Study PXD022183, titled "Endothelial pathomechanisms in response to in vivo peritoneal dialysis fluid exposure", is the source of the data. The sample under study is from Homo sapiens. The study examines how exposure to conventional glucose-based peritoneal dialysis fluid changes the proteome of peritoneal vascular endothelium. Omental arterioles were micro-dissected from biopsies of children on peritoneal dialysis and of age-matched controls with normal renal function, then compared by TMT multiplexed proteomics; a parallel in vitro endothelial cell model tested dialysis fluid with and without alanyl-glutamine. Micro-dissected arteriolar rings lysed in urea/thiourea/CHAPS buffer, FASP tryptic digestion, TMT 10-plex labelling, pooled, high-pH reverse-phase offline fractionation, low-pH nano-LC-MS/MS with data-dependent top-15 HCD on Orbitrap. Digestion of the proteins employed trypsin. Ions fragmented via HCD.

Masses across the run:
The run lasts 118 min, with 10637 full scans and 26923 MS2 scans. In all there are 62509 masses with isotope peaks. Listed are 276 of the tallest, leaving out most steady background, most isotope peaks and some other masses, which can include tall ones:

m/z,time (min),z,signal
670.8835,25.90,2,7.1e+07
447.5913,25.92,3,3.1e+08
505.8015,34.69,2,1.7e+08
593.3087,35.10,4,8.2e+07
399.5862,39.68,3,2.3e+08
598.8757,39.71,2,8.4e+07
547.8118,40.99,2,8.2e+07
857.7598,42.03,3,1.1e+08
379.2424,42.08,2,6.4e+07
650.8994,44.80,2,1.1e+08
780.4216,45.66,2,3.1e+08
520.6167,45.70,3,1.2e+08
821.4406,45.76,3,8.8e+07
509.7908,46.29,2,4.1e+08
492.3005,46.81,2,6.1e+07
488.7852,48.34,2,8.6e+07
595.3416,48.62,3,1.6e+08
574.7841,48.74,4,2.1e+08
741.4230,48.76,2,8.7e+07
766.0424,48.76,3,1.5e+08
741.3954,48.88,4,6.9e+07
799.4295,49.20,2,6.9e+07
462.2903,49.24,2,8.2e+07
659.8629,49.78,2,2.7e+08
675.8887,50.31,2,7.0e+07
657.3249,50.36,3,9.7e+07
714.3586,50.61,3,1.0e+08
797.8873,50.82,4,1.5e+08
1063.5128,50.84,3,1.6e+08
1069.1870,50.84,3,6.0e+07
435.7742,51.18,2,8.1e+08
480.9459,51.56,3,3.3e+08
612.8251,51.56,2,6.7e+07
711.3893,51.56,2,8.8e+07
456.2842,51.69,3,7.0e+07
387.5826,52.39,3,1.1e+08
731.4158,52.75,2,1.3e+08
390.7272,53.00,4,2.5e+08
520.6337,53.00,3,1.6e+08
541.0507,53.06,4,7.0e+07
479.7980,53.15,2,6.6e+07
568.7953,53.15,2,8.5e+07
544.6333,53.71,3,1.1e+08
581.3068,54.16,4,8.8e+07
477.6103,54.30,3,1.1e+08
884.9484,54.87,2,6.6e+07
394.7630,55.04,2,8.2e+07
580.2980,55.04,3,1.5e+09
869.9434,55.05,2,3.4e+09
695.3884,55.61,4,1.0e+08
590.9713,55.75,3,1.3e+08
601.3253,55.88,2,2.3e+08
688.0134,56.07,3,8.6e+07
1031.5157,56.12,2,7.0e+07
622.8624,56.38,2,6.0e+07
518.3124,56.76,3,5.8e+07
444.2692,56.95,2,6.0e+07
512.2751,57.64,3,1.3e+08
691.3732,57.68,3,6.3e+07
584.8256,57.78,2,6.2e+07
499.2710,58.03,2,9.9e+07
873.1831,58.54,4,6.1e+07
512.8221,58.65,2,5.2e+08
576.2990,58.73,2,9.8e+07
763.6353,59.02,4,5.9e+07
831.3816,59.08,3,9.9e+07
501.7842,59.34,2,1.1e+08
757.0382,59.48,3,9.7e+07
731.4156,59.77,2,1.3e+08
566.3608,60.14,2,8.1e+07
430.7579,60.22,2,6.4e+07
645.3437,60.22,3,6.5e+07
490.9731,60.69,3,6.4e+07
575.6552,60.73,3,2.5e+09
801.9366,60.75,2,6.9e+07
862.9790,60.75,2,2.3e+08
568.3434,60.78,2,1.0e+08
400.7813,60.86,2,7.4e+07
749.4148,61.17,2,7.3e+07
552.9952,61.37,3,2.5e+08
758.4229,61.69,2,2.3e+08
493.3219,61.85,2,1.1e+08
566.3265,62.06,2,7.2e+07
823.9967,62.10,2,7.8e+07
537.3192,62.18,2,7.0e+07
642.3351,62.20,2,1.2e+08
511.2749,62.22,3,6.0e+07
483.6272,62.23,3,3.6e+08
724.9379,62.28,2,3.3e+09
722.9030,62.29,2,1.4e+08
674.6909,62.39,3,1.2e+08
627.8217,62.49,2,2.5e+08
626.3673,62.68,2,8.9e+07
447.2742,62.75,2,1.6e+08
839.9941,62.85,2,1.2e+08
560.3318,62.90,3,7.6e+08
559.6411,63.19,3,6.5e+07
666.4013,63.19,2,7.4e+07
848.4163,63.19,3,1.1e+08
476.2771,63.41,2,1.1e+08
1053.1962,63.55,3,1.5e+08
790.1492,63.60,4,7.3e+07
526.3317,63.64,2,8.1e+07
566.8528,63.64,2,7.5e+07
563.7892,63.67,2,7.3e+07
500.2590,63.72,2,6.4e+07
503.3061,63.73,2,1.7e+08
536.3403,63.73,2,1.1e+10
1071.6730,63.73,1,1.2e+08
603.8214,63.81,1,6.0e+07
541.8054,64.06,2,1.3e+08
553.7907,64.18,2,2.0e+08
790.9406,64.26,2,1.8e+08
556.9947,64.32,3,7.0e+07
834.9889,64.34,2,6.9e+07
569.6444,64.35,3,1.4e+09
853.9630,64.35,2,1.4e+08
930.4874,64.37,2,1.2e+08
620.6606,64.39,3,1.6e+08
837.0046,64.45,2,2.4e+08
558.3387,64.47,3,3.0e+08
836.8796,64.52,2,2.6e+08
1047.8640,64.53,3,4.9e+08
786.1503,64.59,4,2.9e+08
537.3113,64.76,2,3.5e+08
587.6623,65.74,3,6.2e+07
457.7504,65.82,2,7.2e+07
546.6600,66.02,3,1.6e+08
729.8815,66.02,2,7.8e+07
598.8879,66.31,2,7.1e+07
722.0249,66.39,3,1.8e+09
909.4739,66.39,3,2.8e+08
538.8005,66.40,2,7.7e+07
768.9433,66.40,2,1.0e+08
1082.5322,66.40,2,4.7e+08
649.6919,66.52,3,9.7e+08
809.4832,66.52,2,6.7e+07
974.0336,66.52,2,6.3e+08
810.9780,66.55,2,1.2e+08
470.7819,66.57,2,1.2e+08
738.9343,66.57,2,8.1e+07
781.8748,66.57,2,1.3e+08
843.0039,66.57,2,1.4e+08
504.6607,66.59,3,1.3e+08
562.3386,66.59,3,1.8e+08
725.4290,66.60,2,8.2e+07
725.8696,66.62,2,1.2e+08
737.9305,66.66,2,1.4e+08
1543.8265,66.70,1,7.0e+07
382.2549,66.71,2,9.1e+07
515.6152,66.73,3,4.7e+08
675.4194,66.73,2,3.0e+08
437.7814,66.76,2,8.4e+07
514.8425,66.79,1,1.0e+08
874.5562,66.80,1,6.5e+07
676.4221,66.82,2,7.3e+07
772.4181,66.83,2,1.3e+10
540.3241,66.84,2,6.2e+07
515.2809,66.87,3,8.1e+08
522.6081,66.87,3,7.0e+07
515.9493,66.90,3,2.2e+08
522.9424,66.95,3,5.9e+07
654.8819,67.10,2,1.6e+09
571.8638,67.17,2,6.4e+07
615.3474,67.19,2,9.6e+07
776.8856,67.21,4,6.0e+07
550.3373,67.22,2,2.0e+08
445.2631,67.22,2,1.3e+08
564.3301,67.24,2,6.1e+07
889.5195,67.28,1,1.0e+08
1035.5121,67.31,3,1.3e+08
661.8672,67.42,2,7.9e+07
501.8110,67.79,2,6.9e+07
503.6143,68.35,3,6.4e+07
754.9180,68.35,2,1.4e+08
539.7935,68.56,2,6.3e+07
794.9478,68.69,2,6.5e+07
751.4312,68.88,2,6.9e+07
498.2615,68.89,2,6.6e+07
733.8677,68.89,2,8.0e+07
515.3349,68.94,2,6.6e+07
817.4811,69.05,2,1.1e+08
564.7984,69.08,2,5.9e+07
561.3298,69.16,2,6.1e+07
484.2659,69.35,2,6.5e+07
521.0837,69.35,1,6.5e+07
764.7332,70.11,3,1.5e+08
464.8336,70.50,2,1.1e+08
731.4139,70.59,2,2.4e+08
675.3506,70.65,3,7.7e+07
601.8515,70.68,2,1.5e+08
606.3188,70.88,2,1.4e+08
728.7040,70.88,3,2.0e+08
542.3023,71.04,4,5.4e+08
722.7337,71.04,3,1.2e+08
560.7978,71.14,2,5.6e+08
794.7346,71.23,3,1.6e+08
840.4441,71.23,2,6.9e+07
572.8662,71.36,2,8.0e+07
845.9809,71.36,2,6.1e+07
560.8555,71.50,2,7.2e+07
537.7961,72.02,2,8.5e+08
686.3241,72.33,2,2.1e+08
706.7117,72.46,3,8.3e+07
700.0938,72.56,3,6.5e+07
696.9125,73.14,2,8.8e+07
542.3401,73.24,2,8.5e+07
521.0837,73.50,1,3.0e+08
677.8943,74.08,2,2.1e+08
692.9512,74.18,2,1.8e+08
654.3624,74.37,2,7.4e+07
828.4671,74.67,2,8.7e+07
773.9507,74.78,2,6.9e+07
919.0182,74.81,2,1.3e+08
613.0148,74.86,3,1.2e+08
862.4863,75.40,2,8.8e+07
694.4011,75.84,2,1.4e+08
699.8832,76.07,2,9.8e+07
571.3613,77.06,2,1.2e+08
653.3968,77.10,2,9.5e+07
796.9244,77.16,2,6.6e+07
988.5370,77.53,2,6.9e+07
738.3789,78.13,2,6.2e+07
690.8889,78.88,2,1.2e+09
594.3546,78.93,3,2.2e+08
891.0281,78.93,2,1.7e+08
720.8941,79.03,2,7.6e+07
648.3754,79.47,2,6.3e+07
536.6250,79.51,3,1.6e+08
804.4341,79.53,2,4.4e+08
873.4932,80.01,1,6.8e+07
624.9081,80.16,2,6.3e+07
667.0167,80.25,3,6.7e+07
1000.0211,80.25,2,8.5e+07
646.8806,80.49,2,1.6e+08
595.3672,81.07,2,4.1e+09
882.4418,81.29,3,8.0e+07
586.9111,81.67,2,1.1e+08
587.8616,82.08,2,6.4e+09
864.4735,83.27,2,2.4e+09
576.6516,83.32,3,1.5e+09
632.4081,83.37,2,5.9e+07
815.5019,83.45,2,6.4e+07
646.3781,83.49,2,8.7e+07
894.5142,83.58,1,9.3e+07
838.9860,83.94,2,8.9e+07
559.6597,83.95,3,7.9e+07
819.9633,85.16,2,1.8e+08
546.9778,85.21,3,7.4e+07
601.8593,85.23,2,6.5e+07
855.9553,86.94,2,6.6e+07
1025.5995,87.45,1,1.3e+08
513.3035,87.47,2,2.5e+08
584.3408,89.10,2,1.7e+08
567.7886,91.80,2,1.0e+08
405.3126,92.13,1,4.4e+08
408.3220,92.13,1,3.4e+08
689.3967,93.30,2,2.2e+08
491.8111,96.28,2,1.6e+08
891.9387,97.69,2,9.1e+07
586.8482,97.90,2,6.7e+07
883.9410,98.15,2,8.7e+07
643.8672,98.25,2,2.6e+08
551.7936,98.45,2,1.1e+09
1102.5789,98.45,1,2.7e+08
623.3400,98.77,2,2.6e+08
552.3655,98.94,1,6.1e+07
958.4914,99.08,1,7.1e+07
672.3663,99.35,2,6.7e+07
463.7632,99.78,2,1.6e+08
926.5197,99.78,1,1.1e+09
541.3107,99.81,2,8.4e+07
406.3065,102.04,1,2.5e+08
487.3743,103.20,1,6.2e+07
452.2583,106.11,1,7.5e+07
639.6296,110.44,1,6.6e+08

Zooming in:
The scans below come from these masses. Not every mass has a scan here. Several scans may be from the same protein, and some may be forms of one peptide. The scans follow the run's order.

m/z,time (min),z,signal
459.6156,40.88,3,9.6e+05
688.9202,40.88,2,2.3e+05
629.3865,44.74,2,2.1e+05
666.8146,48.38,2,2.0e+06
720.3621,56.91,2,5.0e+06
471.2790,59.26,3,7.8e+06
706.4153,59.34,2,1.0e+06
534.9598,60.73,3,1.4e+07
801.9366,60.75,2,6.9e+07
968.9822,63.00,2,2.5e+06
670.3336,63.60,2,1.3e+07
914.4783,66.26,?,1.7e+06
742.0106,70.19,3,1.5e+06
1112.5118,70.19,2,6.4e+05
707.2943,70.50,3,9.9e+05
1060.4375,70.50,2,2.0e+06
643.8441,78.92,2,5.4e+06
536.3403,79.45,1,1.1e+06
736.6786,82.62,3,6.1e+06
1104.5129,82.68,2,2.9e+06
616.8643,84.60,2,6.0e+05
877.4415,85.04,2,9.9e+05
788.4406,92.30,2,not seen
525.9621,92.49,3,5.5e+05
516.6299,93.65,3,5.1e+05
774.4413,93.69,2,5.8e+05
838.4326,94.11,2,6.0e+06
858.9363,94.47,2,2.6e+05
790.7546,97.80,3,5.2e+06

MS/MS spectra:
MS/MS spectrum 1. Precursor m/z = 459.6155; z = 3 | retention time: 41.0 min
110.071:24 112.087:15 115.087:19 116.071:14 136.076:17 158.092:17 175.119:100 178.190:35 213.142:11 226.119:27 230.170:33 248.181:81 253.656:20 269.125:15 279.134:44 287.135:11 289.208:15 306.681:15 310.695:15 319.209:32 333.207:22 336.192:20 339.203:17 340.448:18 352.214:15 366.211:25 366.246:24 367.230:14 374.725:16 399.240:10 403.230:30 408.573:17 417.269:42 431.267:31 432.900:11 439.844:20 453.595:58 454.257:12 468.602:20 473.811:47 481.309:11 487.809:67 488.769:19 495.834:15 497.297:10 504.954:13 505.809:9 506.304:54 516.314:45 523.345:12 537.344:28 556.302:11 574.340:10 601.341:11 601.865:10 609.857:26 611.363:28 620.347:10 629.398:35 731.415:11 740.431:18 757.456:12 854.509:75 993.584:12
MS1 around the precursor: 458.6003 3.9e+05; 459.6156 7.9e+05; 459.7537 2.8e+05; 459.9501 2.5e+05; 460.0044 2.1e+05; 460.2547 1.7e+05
Fragment matches:
  110.071 imm H
  112.087 imm R-NH3
  158.092 y1-NH3
  175.119 y1
  226.119 int. PQ
  230.170 whole tag
  253.656 b2-NH3²⁺
  287.135 y2-NH3
  310.695 b3²⁺
  339.203 int. PQL
  366.211 b4-NH3²⁺
  367.230 b1
  374.725 b4²⁺
  403.230 y3
  431.267 b5²⁺
  487.809 b6²⁺
  497.297 y8-NH3²⁺
  505.809 y8²⁺
  506.304 b2-NH3
  516.314 y4
  537.344 b7²⁺
  601.865 b8²⁺
  629.398 y5
  731.415 b4-NH3
  740.431 y6-NH3
  757.456 y6
  854.509 y7
  993.584 y8-NH3
Potential peptides:
  (+229.16)-HRPQLLVER, very high, 99%

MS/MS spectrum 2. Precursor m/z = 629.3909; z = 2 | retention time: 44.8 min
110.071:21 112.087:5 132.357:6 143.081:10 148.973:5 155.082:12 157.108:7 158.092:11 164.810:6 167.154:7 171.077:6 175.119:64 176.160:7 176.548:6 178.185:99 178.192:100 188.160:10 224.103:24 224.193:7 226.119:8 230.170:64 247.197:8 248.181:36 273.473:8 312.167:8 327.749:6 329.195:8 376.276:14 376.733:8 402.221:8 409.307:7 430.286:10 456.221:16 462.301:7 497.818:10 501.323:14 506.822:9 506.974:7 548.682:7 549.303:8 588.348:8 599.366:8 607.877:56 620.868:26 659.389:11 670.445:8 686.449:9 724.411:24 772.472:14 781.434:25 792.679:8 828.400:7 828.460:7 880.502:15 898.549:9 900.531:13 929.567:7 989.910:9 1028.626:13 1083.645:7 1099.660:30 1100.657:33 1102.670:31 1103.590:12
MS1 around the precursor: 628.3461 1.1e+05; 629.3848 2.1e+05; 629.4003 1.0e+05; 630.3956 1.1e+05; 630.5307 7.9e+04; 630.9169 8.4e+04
Fragment matches: -
Potential peptides: no reliable match

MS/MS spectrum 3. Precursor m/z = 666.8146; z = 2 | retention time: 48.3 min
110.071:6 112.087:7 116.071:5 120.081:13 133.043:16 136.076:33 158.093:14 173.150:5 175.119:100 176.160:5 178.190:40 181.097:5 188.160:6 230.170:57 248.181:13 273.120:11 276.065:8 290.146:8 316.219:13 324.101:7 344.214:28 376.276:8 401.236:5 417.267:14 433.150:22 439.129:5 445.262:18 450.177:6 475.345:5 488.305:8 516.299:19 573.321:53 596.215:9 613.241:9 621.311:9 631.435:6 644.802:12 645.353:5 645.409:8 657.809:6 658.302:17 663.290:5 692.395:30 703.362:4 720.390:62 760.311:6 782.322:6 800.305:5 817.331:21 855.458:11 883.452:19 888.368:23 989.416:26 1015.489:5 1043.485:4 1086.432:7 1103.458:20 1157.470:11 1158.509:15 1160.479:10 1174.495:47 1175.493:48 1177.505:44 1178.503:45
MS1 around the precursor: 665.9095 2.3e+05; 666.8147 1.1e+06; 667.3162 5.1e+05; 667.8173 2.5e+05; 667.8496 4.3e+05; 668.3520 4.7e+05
Fragment matches:
  112.087 imm R-NH3
  120.081 imm F
  133.043 imm C(cam)
  136.076 imm Y
  158.093 y1-NH3
  175.119 y1
  230.170 whole tag
  273.120 y2-NH3
  276.065 int. C(+57.02)D
  290.146 y2
  316.219 a1
  324.101 int. YC(+57.02)
  344.214 b1
  417.267 a2
  433.150 y3-NH3
  439.129 int. YC(+57.02)D
  445.262 b2
  450.177 y3
  488.305 a3
  516.299 b3
  573.321 b4
  596.215 y4-NH3
  613.241 y4
  657.809 precursor-H2O²⁺
  658.302 precursor-NH3²⁺
  692.395 a5
  703.362 b5-NH3
  720.390 b5
  760.311 y5
  800.305 y6-NH3
  817.331 y6
  855.458 a6
  883.452 b6
  888.368 y7
  989.416 y8
  1015.489 a7
  1043.485 b7
  1158.509 b8
Potential peptides:
  (+229.16)-NTAGFYC(+57.02)DR, very high, 99%

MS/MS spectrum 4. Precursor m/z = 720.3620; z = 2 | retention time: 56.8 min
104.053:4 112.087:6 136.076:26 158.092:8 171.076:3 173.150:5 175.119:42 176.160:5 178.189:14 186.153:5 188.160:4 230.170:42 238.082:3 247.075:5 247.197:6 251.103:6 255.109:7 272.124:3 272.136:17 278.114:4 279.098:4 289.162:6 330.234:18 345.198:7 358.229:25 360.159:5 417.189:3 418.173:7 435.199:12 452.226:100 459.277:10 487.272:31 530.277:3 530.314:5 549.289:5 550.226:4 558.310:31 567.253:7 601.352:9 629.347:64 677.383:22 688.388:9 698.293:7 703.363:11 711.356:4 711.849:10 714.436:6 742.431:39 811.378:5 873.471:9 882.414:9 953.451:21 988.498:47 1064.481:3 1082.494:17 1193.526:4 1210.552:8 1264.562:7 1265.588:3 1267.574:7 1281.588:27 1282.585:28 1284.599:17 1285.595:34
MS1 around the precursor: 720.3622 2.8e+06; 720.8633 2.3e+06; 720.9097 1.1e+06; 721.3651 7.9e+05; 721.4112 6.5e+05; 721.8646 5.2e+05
Fragment matches:
  104.053 imm M
  112.087 imm R-NH3
  136.076 imm Y
  158.092 y1-NH3
  175.119 y1
  230.170 whole tag
  247.075 int. MD
  251.103 int. DY-CO
  272.124 int. EAA
  272.136 y2-NH3
  278.114 int. YN
  279.098 int. DY
  289.162 y2
  330.234 a1
  358.229 b1
  360.159 int. IMD
  435.199 y3-NH3
  452.226 y3
  459.277 a2
  487.272 b2
  530.314 a3
  550.226 y4-NH3
  558.310 b3
  567.253 y4
  601.352 a4
  629.347 b4
  698.293 y5
  711.356 precursor-H2O²⁺
  711.849 precursor-NH3²⁺
  714.436 a5
  742.431 b5
  811.378 y6
  873.471 b6
  882.414 y7
  953.451 y8
  988.498 b7
  1064.481 y9-H2O
  1082.494 y9
Potential peptides:
  (+229.16)-QEAAIMDYNR, very high, 99%

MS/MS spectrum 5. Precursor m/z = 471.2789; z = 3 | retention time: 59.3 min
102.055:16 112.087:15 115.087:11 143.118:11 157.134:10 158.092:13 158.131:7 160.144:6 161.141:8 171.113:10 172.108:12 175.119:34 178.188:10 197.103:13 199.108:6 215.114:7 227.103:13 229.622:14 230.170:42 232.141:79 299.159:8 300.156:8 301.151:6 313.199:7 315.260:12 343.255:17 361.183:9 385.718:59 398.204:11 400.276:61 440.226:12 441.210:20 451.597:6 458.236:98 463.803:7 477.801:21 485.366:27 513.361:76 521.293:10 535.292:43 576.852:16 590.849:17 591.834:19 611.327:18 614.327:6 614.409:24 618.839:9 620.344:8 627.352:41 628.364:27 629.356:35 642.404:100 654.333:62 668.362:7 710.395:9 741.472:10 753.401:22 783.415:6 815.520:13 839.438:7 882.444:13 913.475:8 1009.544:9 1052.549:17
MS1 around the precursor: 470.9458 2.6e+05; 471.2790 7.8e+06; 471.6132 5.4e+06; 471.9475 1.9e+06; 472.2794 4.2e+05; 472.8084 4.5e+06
Fragment matches:
  102.055 imm E
  112.087 imm R-NH3
  143.118 int. GL-CO
  158.092 y1-NH3
  171.113 int. GL
  175.119 y1
  199.108 int. PE-CO
  215.114 y2-NH3
  227.103 int. PE
  229.622 y4²⁺
  230.170 whole tag
  232.141 y2
  299.159 y5-NH3²⁺
  300.156 int. GLE
  313.199 int. VGR
  315.260 a1
  343.255 b1
  361.183 y3
  385.718 y7²⁺
  400.276 b2
  440.226 y4-H2O
  441.210 y4-NH3
  458.236 y4
  477.801 b7²⁺
  485.366 a3
  513.361 b3
  535.292 y10²⁺
  590.849 b9²⁺
  614.409 a4
  642.404 b4
  654.333 y6-NH3
  741.472 b5
  753.401 y7-NH3
  882.444 y8-NH3
  1052.549 y10-NH3
Potential peptides:
  (+229.16)-LGLEVGRPEGR, very high, 99%

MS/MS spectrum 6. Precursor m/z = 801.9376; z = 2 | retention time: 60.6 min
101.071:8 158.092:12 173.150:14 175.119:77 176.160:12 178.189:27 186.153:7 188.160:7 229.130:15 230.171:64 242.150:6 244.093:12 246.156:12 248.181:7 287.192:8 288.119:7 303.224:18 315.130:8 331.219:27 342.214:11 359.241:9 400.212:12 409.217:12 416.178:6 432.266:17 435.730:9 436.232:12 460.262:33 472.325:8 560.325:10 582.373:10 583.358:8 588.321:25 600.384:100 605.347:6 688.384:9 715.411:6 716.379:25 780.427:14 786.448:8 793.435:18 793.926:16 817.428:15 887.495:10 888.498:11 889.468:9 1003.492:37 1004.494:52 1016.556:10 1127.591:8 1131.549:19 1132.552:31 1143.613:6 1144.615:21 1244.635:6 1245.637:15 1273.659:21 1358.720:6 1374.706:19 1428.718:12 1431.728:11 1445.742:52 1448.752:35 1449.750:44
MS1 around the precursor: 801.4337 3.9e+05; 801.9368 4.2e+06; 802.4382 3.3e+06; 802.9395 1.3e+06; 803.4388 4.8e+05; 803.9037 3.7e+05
Fragment matches:
  101.071 imm Q
  158.092 y1-NH3
  175.119 y1
  229.130 y2-NH3
  230.171 whole tag
  242.150 int. QL
  244.093 int. DQ
  246.156 y2
  288.119 int. TAD
  303.224 a1
  315.130 int. ADQ
  331.219 b1
  342.214 y3-NH3
  359.241 y3
  416.178 int. QTAD
  432.266 a2
  460.262 b2
  472.325 y4
  560.325 a3
  583.358 y5-NH3
  588.321 b3
  600.384 y5
  688.384 a4
  715.411 y6
  716.379 b4
  786.448 y7
  817.428 b5
  887.495 y8
  888.498 y8 M+1
  1003.492 b7
  1131.549 b8
  1143.613 y10
  1244.635 b9
Potential peptides:
  (+229.16)-TEQQTADQLLAR, very high, 99%

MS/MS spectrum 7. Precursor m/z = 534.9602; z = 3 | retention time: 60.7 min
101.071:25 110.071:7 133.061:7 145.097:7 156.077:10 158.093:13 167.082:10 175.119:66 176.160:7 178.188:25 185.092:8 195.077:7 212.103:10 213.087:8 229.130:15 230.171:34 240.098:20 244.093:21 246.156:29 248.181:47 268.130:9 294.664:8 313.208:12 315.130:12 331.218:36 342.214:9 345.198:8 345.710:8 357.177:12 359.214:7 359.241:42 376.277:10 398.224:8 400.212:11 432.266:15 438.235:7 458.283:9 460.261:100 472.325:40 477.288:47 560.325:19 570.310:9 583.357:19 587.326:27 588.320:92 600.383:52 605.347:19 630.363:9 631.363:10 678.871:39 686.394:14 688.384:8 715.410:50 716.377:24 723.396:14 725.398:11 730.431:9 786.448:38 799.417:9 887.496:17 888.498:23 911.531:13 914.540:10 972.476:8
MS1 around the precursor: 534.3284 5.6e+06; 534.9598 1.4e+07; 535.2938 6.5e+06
The same neutral mass as scan 6, in a different charge state and at about the same time. Recurring here: scan 6's y1, y2, y3, y4, y5, y6, y7 and y8.
Fragment matches:
  101.071 imm Q
  158.093 y1-NH3
  175.119 y1
  229.130 y2-NH3
  230.171 whole tag
  244.093 int. DQ
  246.156 y2
  315.130 int. ADQ
  331.218 b1
  342.214 y3-NH3
  357.177 int. DQL
  359.241 y3
  432.266 a2
  460.261 b2
  472.325 y4
  560.325 a3
  570.310 b3-H2O
  583.357 y5-NH3
  588.320 b3
  600.383 y5
  688.384 a4
  715.410 y6
  716.377 b4
  786.448 y7
  799.417 b5-H2O
  887.496 y8
Potential peptides:
  (+229.16)-TEQQTADQLLAR, very high, 99%

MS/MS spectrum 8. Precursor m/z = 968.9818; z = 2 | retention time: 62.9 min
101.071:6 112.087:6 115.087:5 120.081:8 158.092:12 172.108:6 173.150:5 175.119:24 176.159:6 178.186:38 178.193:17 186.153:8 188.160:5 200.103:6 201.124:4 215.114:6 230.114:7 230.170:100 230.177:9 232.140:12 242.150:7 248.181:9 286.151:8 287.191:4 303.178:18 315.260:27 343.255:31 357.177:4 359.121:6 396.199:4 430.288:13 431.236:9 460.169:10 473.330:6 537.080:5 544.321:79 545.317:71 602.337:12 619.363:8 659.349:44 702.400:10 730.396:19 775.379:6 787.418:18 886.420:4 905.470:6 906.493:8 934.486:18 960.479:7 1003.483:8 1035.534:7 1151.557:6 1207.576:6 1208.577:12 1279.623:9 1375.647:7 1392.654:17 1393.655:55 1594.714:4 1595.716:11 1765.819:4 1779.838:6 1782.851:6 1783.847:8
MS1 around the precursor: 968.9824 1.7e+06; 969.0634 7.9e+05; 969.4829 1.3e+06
Fragment matches:
  101.071 imm Q
  112.087 imm R-NH3
  120.081 imm F
  158.092 y1-NH3
  172.108 int. QA-CO
  175.119 y1
  200.103 int. QA
  215.114 y2-NH3
  230.114 int. TQ
  230.170 whole tag
  232.140 y2
  242.150 int. IQ
  286.151 y3-NH3
  303.178 y3
  315.260 a1
  343.255 b1
  357.177 int. DIQ
  359.121 int. QDD
  430.288 b2
  431.236 y4
  460.169 int. TQDD
  544.321 y5
  545.317 b3
  602.337 b4
  659.349 y6
  702.400 a5
  730.396 b5
  787.418 b6
  906.493 a7
  934.486 b7
  960.479 precursor-NH3²⁺
  1003.483 y9
  1035.534 b8
  1207.576 y11
  1375.647 b11-H2O
  1392.654 y13
  1393.655 b11
  1594.714 y15
Potential peptides:
  (+229.16)-LSDGQGFTQDDIQAGR, very high, 99%

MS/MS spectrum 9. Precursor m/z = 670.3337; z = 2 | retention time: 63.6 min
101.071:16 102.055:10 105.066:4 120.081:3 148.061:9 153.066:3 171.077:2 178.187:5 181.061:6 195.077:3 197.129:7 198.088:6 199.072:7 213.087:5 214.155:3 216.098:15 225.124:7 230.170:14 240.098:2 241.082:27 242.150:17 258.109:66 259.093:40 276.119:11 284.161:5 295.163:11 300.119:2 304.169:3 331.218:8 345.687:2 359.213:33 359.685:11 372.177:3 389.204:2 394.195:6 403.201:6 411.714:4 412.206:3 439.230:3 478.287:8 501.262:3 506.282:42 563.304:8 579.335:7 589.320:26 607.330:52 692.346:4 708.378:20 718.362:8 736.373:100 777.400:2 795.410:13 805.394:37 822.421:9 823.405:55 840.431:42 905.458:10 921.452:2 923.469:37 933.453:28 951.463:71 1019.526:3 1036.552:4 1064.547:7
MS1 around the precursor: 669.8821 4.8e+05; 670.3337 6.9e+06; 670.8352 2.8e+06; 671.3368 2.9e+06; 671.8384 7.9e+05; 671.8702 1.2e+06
Fragment matches:
  101.071 imm Q
  102.055 imm E
  120.081 imm F
  148.061 y1
  198.088 int. SQ-H2O
  214.155 int. QL-CO
  216.098 int. SQ
  230.170 whole tag
  242.150 int. QL
  258.109 y2-H2O
  259.093 y2-NH3
  276.119 y2
  331.218 a1
  359.213 b1
  372.177 y3-NH3
  389.204 y3
  478.287 a2
  506.282 b2
  579.335 a3
  589.320 b3-H2O
  607.330 b3
  708.378 a4
  718.362 b4-H2O
  736.373 b4
  795.410 a5
  805.394 b5-H2O
  823.405 b5
  923.469 a6
  933.453 b6-H2O
  951.463 b6
  1036.552 a7
  1064.547 b7
Potential peptides:
  (+229.16)-EFTESQLQE, very high, 99%

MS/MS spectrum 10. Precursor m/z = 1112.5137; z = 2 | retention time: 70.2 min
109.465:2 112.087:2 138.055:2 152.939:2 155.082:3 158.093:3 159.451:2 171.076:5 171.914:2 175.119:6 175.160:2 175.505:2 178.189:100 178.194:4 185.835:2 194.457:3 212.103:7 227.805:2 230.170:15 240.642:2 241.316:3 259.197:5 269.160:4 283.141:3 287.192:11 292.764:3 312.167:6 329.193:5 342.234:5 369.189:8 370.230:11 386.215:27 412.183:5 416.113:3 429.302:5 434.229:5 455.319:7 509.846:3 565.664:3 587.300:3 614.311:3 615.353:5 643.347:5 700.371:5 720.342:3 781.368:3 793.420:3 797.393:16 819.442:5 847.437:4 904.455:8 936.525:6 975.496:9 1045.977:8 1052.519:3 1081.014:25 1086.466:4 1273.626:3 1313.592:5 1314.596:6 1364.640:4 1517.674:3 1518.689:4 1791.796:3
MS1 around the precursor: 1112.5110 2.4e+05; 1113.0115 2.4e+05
Fragment matches:
  112.087 imm R-NH3
  158.093 y1-NH3
  175.119 y1
  212.103 int. GPG
  230.170 whole tag
  259.197 a1
  283.141 int. PNA
  287.192 b1
  312.167 y3-NH3
  329.193 y3
  369.189 y4-NH3
  370.230 b2-CH4SO
  386.215 y4
  412.183 int. EPNA
  434.229 b2
  643.347 b4-CH4SO
  700.371 b5-CH4SO
  797.393 y8
  847.437 b6-CH4SO
  904.455 b7-CH4SO
  975.496 b8-CH4SO
  1086.466 y10
  1313.592 y13
  1314.596 y13 M+1
  1517.674 y15
  1518.689 y15 M+1
Potential peptides:
  (+229.16)-GM(+15.99)LC(+57.02)GFGAVC(+57.02)EPNAEGPGR, very high, 99%

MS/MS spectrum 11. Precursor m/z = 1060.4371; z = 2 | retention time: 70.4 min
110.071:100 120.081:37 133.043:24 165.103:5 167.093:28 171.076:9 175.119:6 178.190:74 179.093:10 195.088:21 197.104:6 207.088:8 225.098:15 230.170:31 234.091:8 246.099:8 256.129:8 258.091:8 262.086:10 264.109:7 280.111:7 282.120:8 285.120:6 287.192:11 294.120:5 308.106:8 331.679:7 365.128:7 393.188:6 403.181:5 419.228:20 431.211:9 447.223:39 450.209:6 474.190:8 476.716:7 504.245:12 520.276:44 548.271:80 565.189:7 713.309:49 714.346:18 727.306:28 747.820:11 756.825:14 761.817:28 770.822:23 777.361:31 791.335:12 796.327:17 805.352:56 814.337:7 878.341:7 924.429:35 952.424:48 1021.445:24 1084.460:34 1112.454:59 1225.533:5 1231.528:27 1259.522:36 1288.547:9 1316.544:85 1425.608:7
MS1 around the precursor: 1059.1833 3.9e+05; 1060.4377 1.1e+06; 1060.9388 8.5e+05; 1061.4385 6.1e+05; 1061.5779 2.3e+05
Fragment matches:
  110.071 imm H
  120.081 imm F
  133.043 imm C(cam)
  167.093 int. GH-CO
  195.088 int. GH
  197.104 int. HS-CO
  207.088 int. HS-H2O
  225.098 int. HS
  230.170 whole tag
  234.091 int. C(+57.02)T-CO
  258.091 int. PC(+57.02)
  262.086 int. C(+57.02)T
  264.109 int. GHS-H2O
  280.111 int. C(+57.02)F-CO
  282.120 int. GHS
  287.192 b1
  308.106 int. C(+57.02)F
  365.128 int. C(+57.02)FG
  419.228 a2
  447.223 b2
  520.276 a3
  548.271 b3
  565.189 int. PC(+57.02)FC(+57.02)
  727.306 b10²⁺
  761.817 b11-H2O²⁺
  770.822 b11²⁺
  777.361 a5
  805.352 b5
  814.337 b12²⁺
  924.429 a6
  952.424 b6
  1084.460 a7
  1112.454 b7
  1231.528 a8
  1259.522 b8
  1288.547 a9
  1316.544 b9
Potential peptides:
  (+229.16)-GC(+57.02)TPC(+57.02)FC(+57.02)FGHSSVC(+57.02)TN, very high, 99%

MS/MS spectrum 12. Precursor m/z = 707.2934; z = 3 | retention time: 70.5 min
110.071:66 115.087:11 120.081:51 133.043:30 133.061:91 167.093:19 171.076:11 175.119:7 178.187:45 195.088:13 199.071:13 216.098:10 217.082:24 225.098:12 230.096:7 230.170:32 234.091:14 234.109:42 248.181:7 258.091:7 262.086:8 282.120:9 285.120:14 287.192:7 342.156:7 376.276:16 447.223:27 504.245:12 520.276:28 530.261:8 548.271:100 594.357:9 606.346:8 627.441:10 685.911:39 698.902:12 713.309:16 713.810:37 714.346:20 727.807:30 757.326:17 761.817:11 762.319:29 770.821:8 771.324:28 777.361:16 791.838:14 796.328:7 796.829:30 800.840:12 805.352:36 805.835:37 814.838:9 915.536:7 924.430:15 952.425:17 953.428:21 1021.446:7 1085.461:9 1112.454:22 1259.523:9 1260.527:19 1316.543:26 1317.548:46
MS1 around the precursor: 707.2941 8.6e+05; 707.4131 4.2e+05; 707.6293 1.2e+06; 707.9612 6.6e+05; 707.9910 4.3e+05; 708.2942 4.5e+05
The same neutral mass as scan 11, at another charge and at about the same time. Recurring here: that scan's b2, b3, b5, b6, b7, b8, b9 and b11²⁺.
Fragment matches:
  110.071 imm H
  120.081 imm F
  133.043 imm C(cam)
  133.061 y1
  167.093 int. GH-CO
  195.088 int. GH
  216.098 y2-H2O
  217.082 y2-NH3
  225.098 int. HS
  230.096 int. PC(+57.02)-CO
  230.170 whole tag
  234.091 int. C(+57.02)T-CO
  234.109 y2
  258.091 int. PC(+57.02)
  262.086 int. C(+57.02)T
  282.120 int. GHS
  287.192 b1
  342.156 int. FGH
  447.223 b2
  520.276 a3
  530.261 b3-H2O
  548.271 b3
  761.817 b11-H2O²⁺
  770.821 b11²⁺
  777.361 a5
  805.352 b5
  924.430 a6
  952.425 b6
  1112.454 b7
  1259.523 b8
  1316.543 b9
Potential peptides:
  (+229.16)-GC(+57.02)TPC(+57.02)FC(+57.02)FGHSSVC(+57.02)TN, very high, 99%

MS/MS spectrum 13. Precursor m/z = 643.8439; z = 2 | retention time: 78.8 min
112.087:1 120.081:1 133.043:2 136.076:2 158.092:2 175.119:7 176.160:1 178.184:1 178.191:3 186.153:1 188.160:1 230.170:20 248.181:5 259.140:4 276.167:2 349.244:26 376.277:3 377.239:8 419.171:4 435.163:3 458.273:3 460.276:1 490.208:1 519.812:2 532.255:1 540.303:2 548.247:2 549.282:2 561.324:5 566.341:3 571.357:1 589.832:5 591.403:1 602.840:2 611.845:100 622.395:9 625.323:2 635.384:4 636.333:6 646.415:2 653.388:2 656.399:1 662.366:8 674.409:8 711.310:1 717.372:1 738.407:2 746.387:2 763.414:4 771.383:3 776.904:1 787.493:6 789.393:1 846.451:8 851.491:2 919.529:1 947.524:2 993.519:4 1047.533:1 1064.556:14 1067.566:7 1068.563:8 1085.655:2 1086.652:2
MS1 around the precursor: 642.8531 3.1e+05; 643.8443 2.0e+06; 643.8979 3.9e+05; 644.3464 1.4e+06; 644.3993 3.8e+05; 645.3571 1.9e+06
Fragment matches:
  112.087 imm R-NH3
  120.081 imm F
  133.043 imm C(cam)
  158.092 y1-NH3
  175.119 y1
  230.170 whole tag
  259.140 y2-NH3
  276.167 y2
  349.244 a1
  377.239 b1
  419.171 y3-NH3
  460.276 b2-CH4SO
  532.255 y4-NH3
  549.282 y4
  561.324 b3-CH4SO
  611.845 precursor-CH4SO²⁺
  625.323 b3
  662.366 y5
  674.409 b4-CH4SO
  738.407 b4
  746.387 y6-NH3
  763.414 y6
  787.493 b5-CH4SO
  846.451 y7-CH4SO
  851.491 b5
  947.524 b6-CH4SO
  993.519 b6-H2O
Potential peptides:
  (+229.16)-FM(+15.99)TILC(+57.02)TR, very high, 99%

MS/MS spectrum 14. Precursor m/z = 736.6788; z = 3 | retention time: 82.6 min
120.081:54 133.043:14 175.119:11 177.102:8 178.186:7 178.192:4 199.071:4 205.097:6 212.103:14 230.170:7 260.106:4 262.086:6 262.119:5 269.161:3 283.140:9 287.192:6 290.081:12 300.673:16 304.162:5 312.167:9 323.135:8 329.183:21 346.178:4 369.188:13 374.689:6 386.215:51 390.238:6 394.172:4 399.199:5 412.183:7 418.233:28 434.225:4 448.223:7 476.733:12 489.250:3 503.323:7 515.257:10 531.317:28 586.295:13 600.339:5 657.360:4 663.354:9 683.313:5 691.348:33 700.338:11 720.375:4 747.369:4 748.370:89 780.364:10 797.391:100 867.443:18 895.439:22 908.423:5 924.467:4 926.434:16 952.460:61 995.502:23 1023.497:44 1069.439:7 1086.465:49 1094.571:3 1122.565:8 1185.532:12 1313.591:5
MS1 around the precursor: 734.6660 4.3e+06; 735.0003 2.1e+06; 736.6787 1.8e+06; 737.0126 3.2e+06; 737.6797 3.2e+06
Relative to scan 10, this peptide measures about 16.00 Da lighter. Recurring here: that scan's b1, y1, y4, y8, y10 and y13. Moved by the same mass: that scan's b2 to 418.233.
Fragment matches:
  120.081 imm F
  133.043 imm C(cam)
  175.119 y1
  177.102 int. GF-CO
  205.097 int. GF
  212.103 int. PN
  230.170 whole tag
  260.106 int. VC(+57.02)
  262.086 int. C(+57.02)E-CO
  262.119 int. GFG
  283.140 int. PNA
  287.192 b1
  290.081 int. C(+57.02)E
  312.167 y3-NH3
  369.188 y4-NH3
  386.215 y4
  390.238 a2
  399.199 y8²⁺
  412.183 int. EPNA
  418.233 b2
  503.323 a3
  515.257 y5
  531.317 b3
  586.295 y6
  663.354 a4
  683.313 y7-NH3
  691.348 b4
  700.338 y7
  720.375 a5
  748.370 b5
  780.364 y8-NH3
  797.391 y8
  867.443 a6
  895.439 b6
  908.423 y9-H2O
  924.467 a7
  926.434 y9
  952.460 b7
  995.502 a8
  1023.497 b8
  1069.439 y10-NH3
  1086.465 y10
  1094.571 a9
  1122.565 b9
  1185.532 y11
  1313.591 y13
Potential peptides:
  (+229.16)-GMLC(+57.02)GFGAVC(+57.02)EPNAEGPGR, very high, 99%

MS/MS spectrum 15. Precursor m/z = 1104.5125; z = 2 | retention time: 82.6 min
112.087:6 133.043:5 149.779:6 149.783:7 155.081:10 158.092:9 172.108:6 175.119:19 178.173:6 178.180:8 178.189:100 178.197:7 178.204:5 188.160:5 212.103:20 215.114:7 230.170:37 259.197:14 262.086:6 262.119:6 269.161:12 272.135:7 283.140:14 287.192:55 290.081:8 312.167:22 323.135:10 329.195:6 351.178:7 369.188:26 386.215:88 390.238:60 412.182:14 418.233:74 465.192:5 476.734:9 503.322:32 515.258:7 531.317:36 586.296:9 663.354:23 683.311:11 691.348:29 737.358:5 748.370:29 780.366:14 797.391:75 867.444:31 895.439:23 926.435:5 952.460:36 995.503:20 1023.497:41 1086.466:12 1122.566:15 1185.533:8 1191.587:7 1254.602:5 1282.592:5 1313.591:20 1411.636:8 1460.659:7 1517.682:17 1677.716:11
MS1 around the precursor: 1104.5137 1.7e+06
The same neutral mass as scan 14, at another charge and at about the same time. The peaks in common include scan 14's y4, y5, y6, y8, y9, y10, y11 and y13.
Fragment matches:
  112.087 imm R-NH3
  133.043 imm C(cam)
  155.081 int. GP
  158.092 y1-NH3
  175.119 y1
  212.103 int. PN
  215.114 y2-NH3
  230.170 whole tag
  259.197 a1
  262.086 int. C(+57.02)E-CO
  262.119 int. GFG
  283.140 int. PNA
  287.192 b1
  290.081 int. C(+57.02)E
  312.167 y3-NH3
  329.195 y3
  369.188 y4-NH3
  386.215 y4
  390.238 a2
  412.182 int. EPNA
  418.233 b2
  503.322 a3
  515.258 y5
  531.317 b3
  586.296 y6
  663.354 a4
  683.311 y7-NH3
  691.348 b4
  748.370 b5
  780.366 y8-NH3
  797.391 y8
  867.444 a6
  895.439 b6
  926.435 y9
  952.460 b7
  995.503 a8
  1023.497 b8
  1086.466 y10
  1122.566 b9
  1185.533 y11
  1254.602 a10
  1282.592 b10
  1313.591 y13
  1411.636 b11
  1460.659 y14
  1517.682 y15
  1677.716 y16
Potential peptides:
  (+229.16)-GMLC(+57.02)GFGAVC(+57.02)EPNAEGPGR, very high, 99%

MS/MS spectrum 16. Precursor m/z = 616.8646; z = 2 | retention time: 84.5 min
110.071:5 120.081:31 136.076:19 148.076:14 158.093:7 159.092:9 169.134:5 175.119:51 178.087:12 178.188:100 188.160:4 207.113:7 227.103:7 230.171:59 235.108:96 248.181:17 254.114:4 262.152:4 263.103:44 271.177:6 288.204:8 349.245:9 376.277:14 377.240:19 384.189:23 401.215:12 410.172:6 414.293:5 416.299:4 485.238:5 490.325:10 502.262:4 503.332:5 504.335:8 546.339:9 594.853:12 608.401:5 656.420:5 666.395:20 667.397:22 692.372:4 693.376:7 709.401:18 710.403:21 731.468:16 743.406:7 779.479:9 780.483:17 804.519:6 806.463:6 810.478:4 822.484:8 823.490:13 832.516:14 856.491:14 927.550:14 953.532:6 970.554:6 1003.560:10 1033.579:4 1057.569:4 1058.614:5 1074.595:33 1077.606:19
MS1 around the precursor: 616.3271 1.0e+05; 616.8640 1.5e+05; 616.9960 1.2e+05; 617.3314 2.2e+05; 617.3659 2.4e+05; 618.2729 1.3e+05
Fragment matches:
  120.081 imm F
  158.093 y1-NH3
  175.119 y1
  230.171 whole tag
  349.245 a1
  377.240 b1
  384.189 y3-NH3
  401.215 y3
  485.238 y4-NH3
  490.325 b2
  502.262 y4
  731.468 b4
  743.406 y6
  804.519 a5
  832.516 b5
  856.491 y7
  1058.614 b7
Potential peptides:
  (+229.16)-FLQLTPER, high, 95%

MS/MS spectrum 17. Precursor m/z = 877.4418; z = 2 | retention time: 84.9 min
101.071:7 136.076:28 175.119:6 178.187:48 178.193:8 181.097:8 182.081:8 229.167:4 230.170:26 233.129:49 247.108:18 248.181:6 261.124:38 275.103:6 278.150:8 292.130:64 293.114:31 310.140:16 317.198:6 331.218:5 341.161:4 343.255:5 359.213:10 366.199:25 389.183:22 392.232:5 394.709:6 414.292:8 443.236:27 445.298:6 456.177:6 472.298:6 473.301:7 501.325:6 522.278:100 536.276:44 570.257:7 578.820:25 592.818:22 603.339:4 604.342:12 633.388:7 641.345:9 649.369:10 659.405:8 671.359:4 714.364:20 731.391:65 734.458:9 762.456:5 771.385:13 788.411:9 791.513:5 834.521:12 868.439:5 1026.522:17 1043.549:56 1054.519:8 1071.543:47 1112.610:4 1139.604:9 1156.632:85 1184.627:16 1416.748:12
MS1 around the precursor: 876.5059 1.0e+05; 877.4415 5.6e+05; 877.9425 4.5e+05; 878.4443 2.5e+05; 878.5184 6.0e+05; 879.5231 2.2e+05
Fragment matches:
  101.071 imm Q
  136.076 imm Y
  182.081 y1
  230.170 whole tag
  292.130 y2-H2O
  293.114 y2-NH3
  310.140 y2
  331.218 b1
  341.161 int. GPW
  389.183 int. PYQ
  443.236 b6²⁺
  456.177 y3-NH3
  536.276 b7²⁺
  570.257 y4
  592.818 b8²⁺
  641.345 b9²⁺
  714.364 b4-NH3
  731.391 b4
  771.385 b5-NH3
  788.411 b5
  868.439 precursor-H2O²⁺
  1043.549 a7
  1054.519 b7-NH3
  1071.543 b7
  1156.632 a8
  1184.627 b8
Potential peptides:
  (+229.16)-TREDGPWIPYQY, very high, 99%

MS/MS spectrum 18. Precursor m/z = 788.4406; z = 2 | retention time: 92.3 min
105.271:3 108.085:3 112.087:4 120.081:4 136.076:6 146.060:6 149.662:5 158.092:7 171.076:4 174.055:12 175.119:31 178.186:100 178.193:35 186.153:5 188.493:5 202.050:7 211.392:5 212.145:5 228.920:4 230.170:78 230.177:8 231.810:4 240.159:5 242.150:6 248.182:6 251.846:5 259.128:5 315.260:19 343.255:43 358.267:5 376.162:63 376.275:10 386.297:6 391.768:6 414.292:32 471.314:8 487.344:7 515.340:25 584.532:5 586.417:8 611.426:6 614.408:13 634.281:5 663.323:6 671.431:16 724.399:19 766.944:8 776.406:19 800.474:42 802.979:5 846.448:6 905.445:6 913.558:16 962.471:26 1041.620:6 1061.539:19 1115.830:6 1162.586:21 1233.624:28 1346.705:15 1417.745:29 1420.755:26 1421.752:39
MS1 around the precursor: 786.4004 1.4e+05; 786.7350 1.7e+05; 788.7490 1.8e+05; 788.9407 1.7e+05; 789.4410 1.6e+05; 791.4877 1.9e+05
Fragment matches:
  112.087 imm R-NH3
  158.092 y1-NH3
  175.119 y1
  230.170 whole tag
  242.150 int. LQ
  315.260 a1
  343.255 b1
  376.162 y2-NH3
  386.297 a2
  414.292 b2
  487.344 a3
  515.340 b3
  586.417 a4
  614.408 b4
  663.323 y5
  671.431 b5
  776.406 y6
  800.474 b6
  905.445 y7
  913.558 b7
  962.471 y8
  1041.620 b8
  1061.539 y9
  1162.586 y10
  1233.624 y11
Potential peptides:
  (+229.16)-LATVGELQAAW(+31.99)R, high, 90%

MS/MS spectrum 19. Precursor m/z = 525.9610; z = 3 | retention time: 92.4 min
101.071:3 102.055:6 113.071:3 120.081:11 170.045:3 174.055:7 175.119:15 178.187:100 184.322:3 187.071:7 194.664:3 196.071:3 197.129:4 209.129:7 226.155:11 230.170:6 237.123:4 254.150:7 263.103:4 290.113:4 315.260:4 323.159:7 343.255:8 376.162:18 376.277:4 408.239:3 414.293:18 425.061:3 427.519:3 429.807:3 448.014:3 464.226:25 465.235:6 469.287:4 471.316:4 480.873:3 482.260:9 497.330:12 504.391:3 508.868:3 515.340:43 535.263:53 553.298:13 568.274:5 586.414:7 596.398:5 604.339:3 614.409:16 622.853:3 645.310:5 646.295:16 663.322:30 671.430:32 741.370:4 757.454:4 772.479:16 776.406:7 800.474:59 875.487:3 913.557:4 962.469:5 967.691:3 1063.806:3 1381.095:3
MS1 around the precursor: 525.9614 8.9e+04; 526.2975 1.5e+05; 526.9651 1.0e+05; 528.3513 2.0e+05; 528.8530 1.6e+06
Same neutral mass as scan 18, at another charge and at about the same time. The peaks in common include scan 18's b4, b5, b6, b7, y1, y5, y6 and y8.
Fragment matches:
  101.071 imm Q
  102.055 imm E
  175.119 y1
  187.071 int. GE
  230.170 whole tag
  290.113 int. AW(+31.99)
  315.260 a1
  343.255 b1
  376.162 y2-NH3
  414.293 b2
  464.226 y3
  497.330 b3-H2O
  515.340 b3
  535.263 y4
  586.414 a4
  596.398 b4-H2O
  614.409 b4
  646.295 y5-NH3
  663.322 y5
  671.430 b5
  772.479 a6
  776.406 y6
  800.474 b6
  913.557 b7
  962.469 y8
Potential peptides:
  (+229.16)-LATVGELQAAW(+31.99)R, high, 90%

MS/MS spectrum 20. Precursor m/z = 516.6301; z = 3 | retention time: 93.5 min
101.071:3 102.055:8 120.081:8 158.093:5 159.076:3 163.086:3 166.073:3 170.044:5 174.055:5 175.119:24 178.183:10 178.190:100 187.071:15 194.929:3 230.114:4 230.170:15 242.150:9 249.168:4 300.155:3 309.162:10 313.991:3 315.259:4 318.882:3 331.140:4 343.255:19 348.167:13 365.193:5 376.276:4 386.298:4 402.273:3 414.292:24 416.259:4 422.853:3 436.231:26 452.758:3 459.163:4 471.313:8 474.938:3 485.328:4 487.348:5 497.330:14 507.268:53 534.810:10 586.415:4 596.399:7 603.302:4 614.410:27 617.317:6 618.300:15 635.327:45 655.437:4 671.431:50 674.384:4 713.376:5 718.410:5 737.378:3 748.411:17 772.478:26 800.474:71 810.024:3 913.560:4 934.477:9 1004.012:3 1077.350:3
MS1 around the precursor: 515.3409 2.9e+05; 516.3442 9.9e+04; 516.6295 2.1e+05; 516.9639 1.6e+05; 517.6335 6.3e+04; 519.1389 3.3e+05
Compared with scan 19, this peptide measures about 27.99 Da lighter. Shared peaks include that scan's b1, b2, b4, b5, b6, b7 and y1. Shifted by that mass: that scan's y3 to 436.231, y4 to 507.268, y5 to 635.327, y6 to 748.411, y8 to 934.477.
Fragment matches:
  101.071 imm Q
  102.055 imm E
  158.093 y1-NH3
  159.076 int. GE-CO
  175.119 y1
  187.071 int. GE
  230.170 whole tag
  242.150 int. LQ
  300.155 int. GEL
  315.259 a1
  343.255 b1
  348.167 y2-NH3
  365.193 y2
  386.298 a2
  414.292 b2
  436.231 y3
  487.348 a3
  497.330 b3-H2O
  507.268 y4
  586.415 a4
  596.399 b4-H2O
  614.410 b4
  618.300 y5-NH3
  635.327 y5
  671.431 b5
  748.411 y6
  772.478 a6
  800.474 b6
  913.560 b7
  934.477 y8
Potential peptides:
  (+229.16)-LATVGELQAAW(+3.99)R, high, 90%

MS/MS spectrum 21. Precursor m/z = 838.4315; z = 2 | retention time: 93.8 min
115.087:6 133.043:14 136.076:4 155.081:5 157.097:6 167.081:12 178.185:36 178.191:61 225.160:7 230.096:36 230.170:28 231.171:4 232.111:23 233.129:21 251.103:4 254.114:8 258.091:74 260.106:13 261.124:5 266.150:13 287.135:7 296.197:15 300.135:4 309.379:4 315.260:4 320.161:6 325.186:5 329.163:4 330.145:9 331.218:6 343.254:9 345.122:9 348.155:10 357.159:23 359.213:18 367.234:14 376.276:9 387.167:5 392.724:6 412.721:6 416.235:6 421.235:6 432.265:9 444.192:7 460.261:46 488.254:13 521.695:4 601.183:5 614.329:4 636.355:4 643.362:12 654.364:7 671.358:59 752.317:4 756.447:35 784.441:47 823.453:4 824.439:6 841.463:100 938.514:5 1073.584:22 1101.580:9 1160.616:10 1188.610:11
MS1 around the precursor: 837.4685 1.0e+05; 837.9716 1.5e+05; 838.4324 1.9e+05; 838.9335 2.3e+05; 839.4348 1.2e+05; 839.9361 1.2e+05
Fragment matches:
  133.043 imm C(cam)
  136.076 imm Y
  230.170 whole tag
  231.171 y2
  325.186 int. PNL
  330.145 int. PYS-H2O
  331.218 a1
  345.122 int. SPC(+57.02)
  348.155 int. PYS
  357.159 int. PC(+57.02)V
  359.213 b1
  432.265 a2
  444.192 int. SPC(+57.02)V
  460.261 b2
  488.254 y4
  643.362 a4
  671.358 b4
  756.447 a5
  784.441 b5
  823.453 b6-H2O
  824.439 b6-NH3
  841.463 b6
  938.514 b7
  1073.584 a8
  1101.580 b8
  1160.616 a9
  1188.610 b9
Potential peptides:
  (+229.16)-ETPNLGPYSPC(+57.02)VL, very high, 99%

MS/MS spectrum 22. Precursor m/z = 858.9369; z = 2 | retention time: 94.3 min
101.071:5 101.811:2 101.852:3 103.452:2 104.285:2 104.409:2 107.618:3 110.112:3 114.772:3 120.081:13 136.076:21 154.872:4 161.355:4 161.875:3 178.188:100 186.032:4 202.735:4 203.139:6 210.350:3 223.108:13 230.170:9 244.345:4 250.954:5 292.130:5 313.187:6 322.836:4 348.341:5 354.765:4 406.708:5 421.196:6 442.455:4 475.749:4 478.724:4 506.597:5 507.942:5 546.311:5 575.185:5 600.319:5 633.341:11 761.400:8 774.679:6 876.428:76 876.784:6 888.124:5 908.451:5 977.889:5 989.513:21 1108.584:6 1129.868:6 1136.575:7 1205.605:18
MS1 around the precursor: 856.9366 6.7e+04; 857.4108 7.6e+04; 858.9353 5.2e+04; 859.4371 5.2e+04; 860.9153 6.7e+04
Fragment matches:
  101.071 imm Q
  120.081 imm F
  136.076 imm Y
  203.139 y2
  230.170 whole tag
  313.187 y3-H2O
  546.311 b3
  633.341 b4
  761.400 b5
  876.428 b6
  989.513 b7
  1108.584 a8
  1136.575 b8
  1205.605 b9-H2O
Potential peptides:
  (+229.16)-SQTSQDLFSYQAL, very high, 99%

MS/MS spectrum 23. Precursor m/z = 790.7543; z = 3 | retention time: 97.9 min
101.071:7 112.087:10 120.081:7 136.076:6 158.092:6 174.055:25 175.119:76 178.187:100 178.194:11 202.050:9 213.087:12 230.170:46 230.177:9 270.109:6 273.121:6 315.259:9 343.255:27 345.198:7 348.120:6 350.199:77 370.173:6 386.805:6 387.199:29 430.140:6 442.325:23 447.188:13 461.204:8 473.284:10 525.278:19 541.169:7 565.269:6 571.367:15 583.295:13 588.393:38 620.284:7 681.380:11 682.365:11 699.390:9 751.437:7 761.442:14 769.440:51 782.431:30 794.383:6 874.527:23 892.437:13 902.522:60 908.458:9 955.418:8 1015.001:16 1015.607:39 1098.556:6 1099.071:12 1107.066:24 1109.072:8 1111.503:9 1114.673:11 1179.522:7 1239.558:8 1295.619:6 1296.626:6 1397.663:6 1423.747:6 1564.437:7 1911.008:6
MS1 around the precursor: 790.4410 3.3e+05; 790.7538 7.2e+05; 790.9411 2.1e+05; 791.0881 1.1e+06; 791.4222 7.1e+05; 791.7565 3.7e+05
Fragment matches:
  101.071 imm Q
  112.087 imm R-NH3
  158.092 y1-NH3
  175.119 y1
  213.087 int. PD
  230.170 whole tag
  270.109 int. GPD
  273.121 y2-NH3
  315.259 a1
  343.255 b1
  348.120 int. EW(+31.99)
  350.199 y6²⁺
  370.173 y3-NH3
  387.199 y3
  430.140 int. C(+57.02)GPD
  442.325 b2
  447.188 int. VEW(+31.99)
  461.204 int. EW(+31.99)I
  525.278 int. PDVGR
  571.367 b3
  583.295 y5-NH3
  620.284 y11-NH3²⁺
  681.380 y6-H2O
  682.365 y6-NH3
  699.390 y6
  874.527 a5
  902.522 b5
  1015.607 b6
  1111.503 y10-NH3
  1114.673 b7
  1239.558 y11-NH3
Potential peptides:
  (+229.16)-LVEW(+31.99)IIVQC(+57.02)GPDVGRPDR, high, 90%

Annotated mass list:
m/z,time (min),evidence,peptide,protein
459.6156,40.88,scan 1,(+229.16)-HRPQLLVER,QARS1
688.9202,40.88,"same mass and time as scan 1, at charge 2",(+229.16)-HRPQLLVER,QARS1
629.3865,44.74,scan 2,no label,-
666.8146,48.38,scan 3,(+229.16)-NTAGFYC(+57.02)DR,LAMC1
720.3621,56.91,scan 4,(+229.16)-QEAAIMDYNR,LAMC1
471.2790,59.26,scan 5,(+229.16)-LGLEVGRPEGR,CSPG4
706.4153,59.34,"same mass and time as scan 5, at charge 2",(+229.16)-LGLEVGRPEGR,CSPG4
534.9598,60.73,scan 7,(+229.16)-TEQQTADQLLAR,LAMC1
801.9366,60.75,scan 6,(+229.16)-TEQQTADQLLAR,LAMC1
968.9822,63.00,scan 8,(+229.16)-LSDGQGFTQDDIQAGR,CSPG4
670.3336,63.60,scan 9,(+229.16)-EFTESQLQE,TAGLN
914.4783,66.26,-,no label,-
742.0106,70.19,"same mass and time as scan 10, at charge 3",(+229.16)-GM(+15.99)LC(+57.02)GFGAVC(+57.02)EPNAEGPGR,AGRN
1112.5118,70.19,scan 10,(+229.16)-GM(+15.99)LC(+57.02)GFGAVC(+57.02)EPNAEGPGR,AGRN
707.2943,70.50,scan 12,(+229.16)-GC(+57.02)TPC(+57.02)FC(+57.02)FGHSSVC(+57.02)TN,LAMC1
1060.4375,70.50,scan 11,(+229.16)-GC(+57.02)TPC(+57.02)FC(+57.02)FGHSSVC(+57.02)TN,LAMC1
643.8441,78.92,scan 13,(+229.16)-FM(+15.99)TILC(+57.02)TR,ANXA6
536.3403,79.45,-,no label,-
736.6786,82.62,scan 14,(+229.16)-GMLC(+57.02)GFGAVC(+57.02)EPNAEGPGR,AGRN
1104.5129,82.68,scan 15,(+229.16)-GMLC(+57.02)GFGAVC(+57.02)EPNAEGPGR,AGRN
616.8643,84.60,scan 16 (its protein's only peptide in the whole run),(+229.16)-FLQLTPER,CCS (rests on one peptide)
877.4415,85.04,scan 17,(+229.16)-TREDGPWIPYQY,LAMC1
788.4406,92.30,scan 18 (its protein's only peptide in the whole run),(+229.16)-LATVGELQAAW(+31.99)R,VCAN (rests on one peptide)
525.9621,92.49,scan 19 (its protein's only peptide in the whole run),(+229.16)-LATVGELQAAW(+31.99)R,VCAN (rests on one peptide)
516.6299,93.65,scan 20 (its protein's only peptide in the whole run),(+229.16)-LATVGELQAAW(+3.99)R,VCAN (rests on one peptide)
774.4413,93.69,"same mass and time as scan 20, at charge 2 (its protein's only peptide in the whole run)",(+229.16)-LATVGELQAAW(+3.99)R,VCAN (rests on one peptide)
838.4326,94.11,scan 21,(+229.16)-ETPNLGPYSPC(+57.02)VL,LAMC1
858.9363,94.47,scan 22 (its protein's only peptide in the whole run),(+229.16)-SQTSQDLFSYQAL,SORBS1 (rests on one peptide)
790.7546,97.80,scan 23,(+229.16)-LVEW(+31.99)IIVQC(+57.02)GPDVGRPDR,TAGLN

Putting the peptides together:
- Scans 3, 4, 6, 7, 11, 12, 17 and 21: 6 peptides of Laminin subunit gamma-1 (LAMC1, P11047). These scans cover residues 166-177, 491-506, 711-723, 855-863, 1330-1341 and 1568-1577 of its 1609 residues.
- Scans 5 and 8: 2 peptides of Chondroitin sulfate proteoglycan 4 (CSPG4, Q6UVK1). These scans cover residues 841-856 and 2123-2133 of its 2322 residues.
- Scans 9 and 23: 2 peptides of Transgelin (TAGLN, Q01995). These scans cover residues 30-47 and 162-170 of its 201 residues.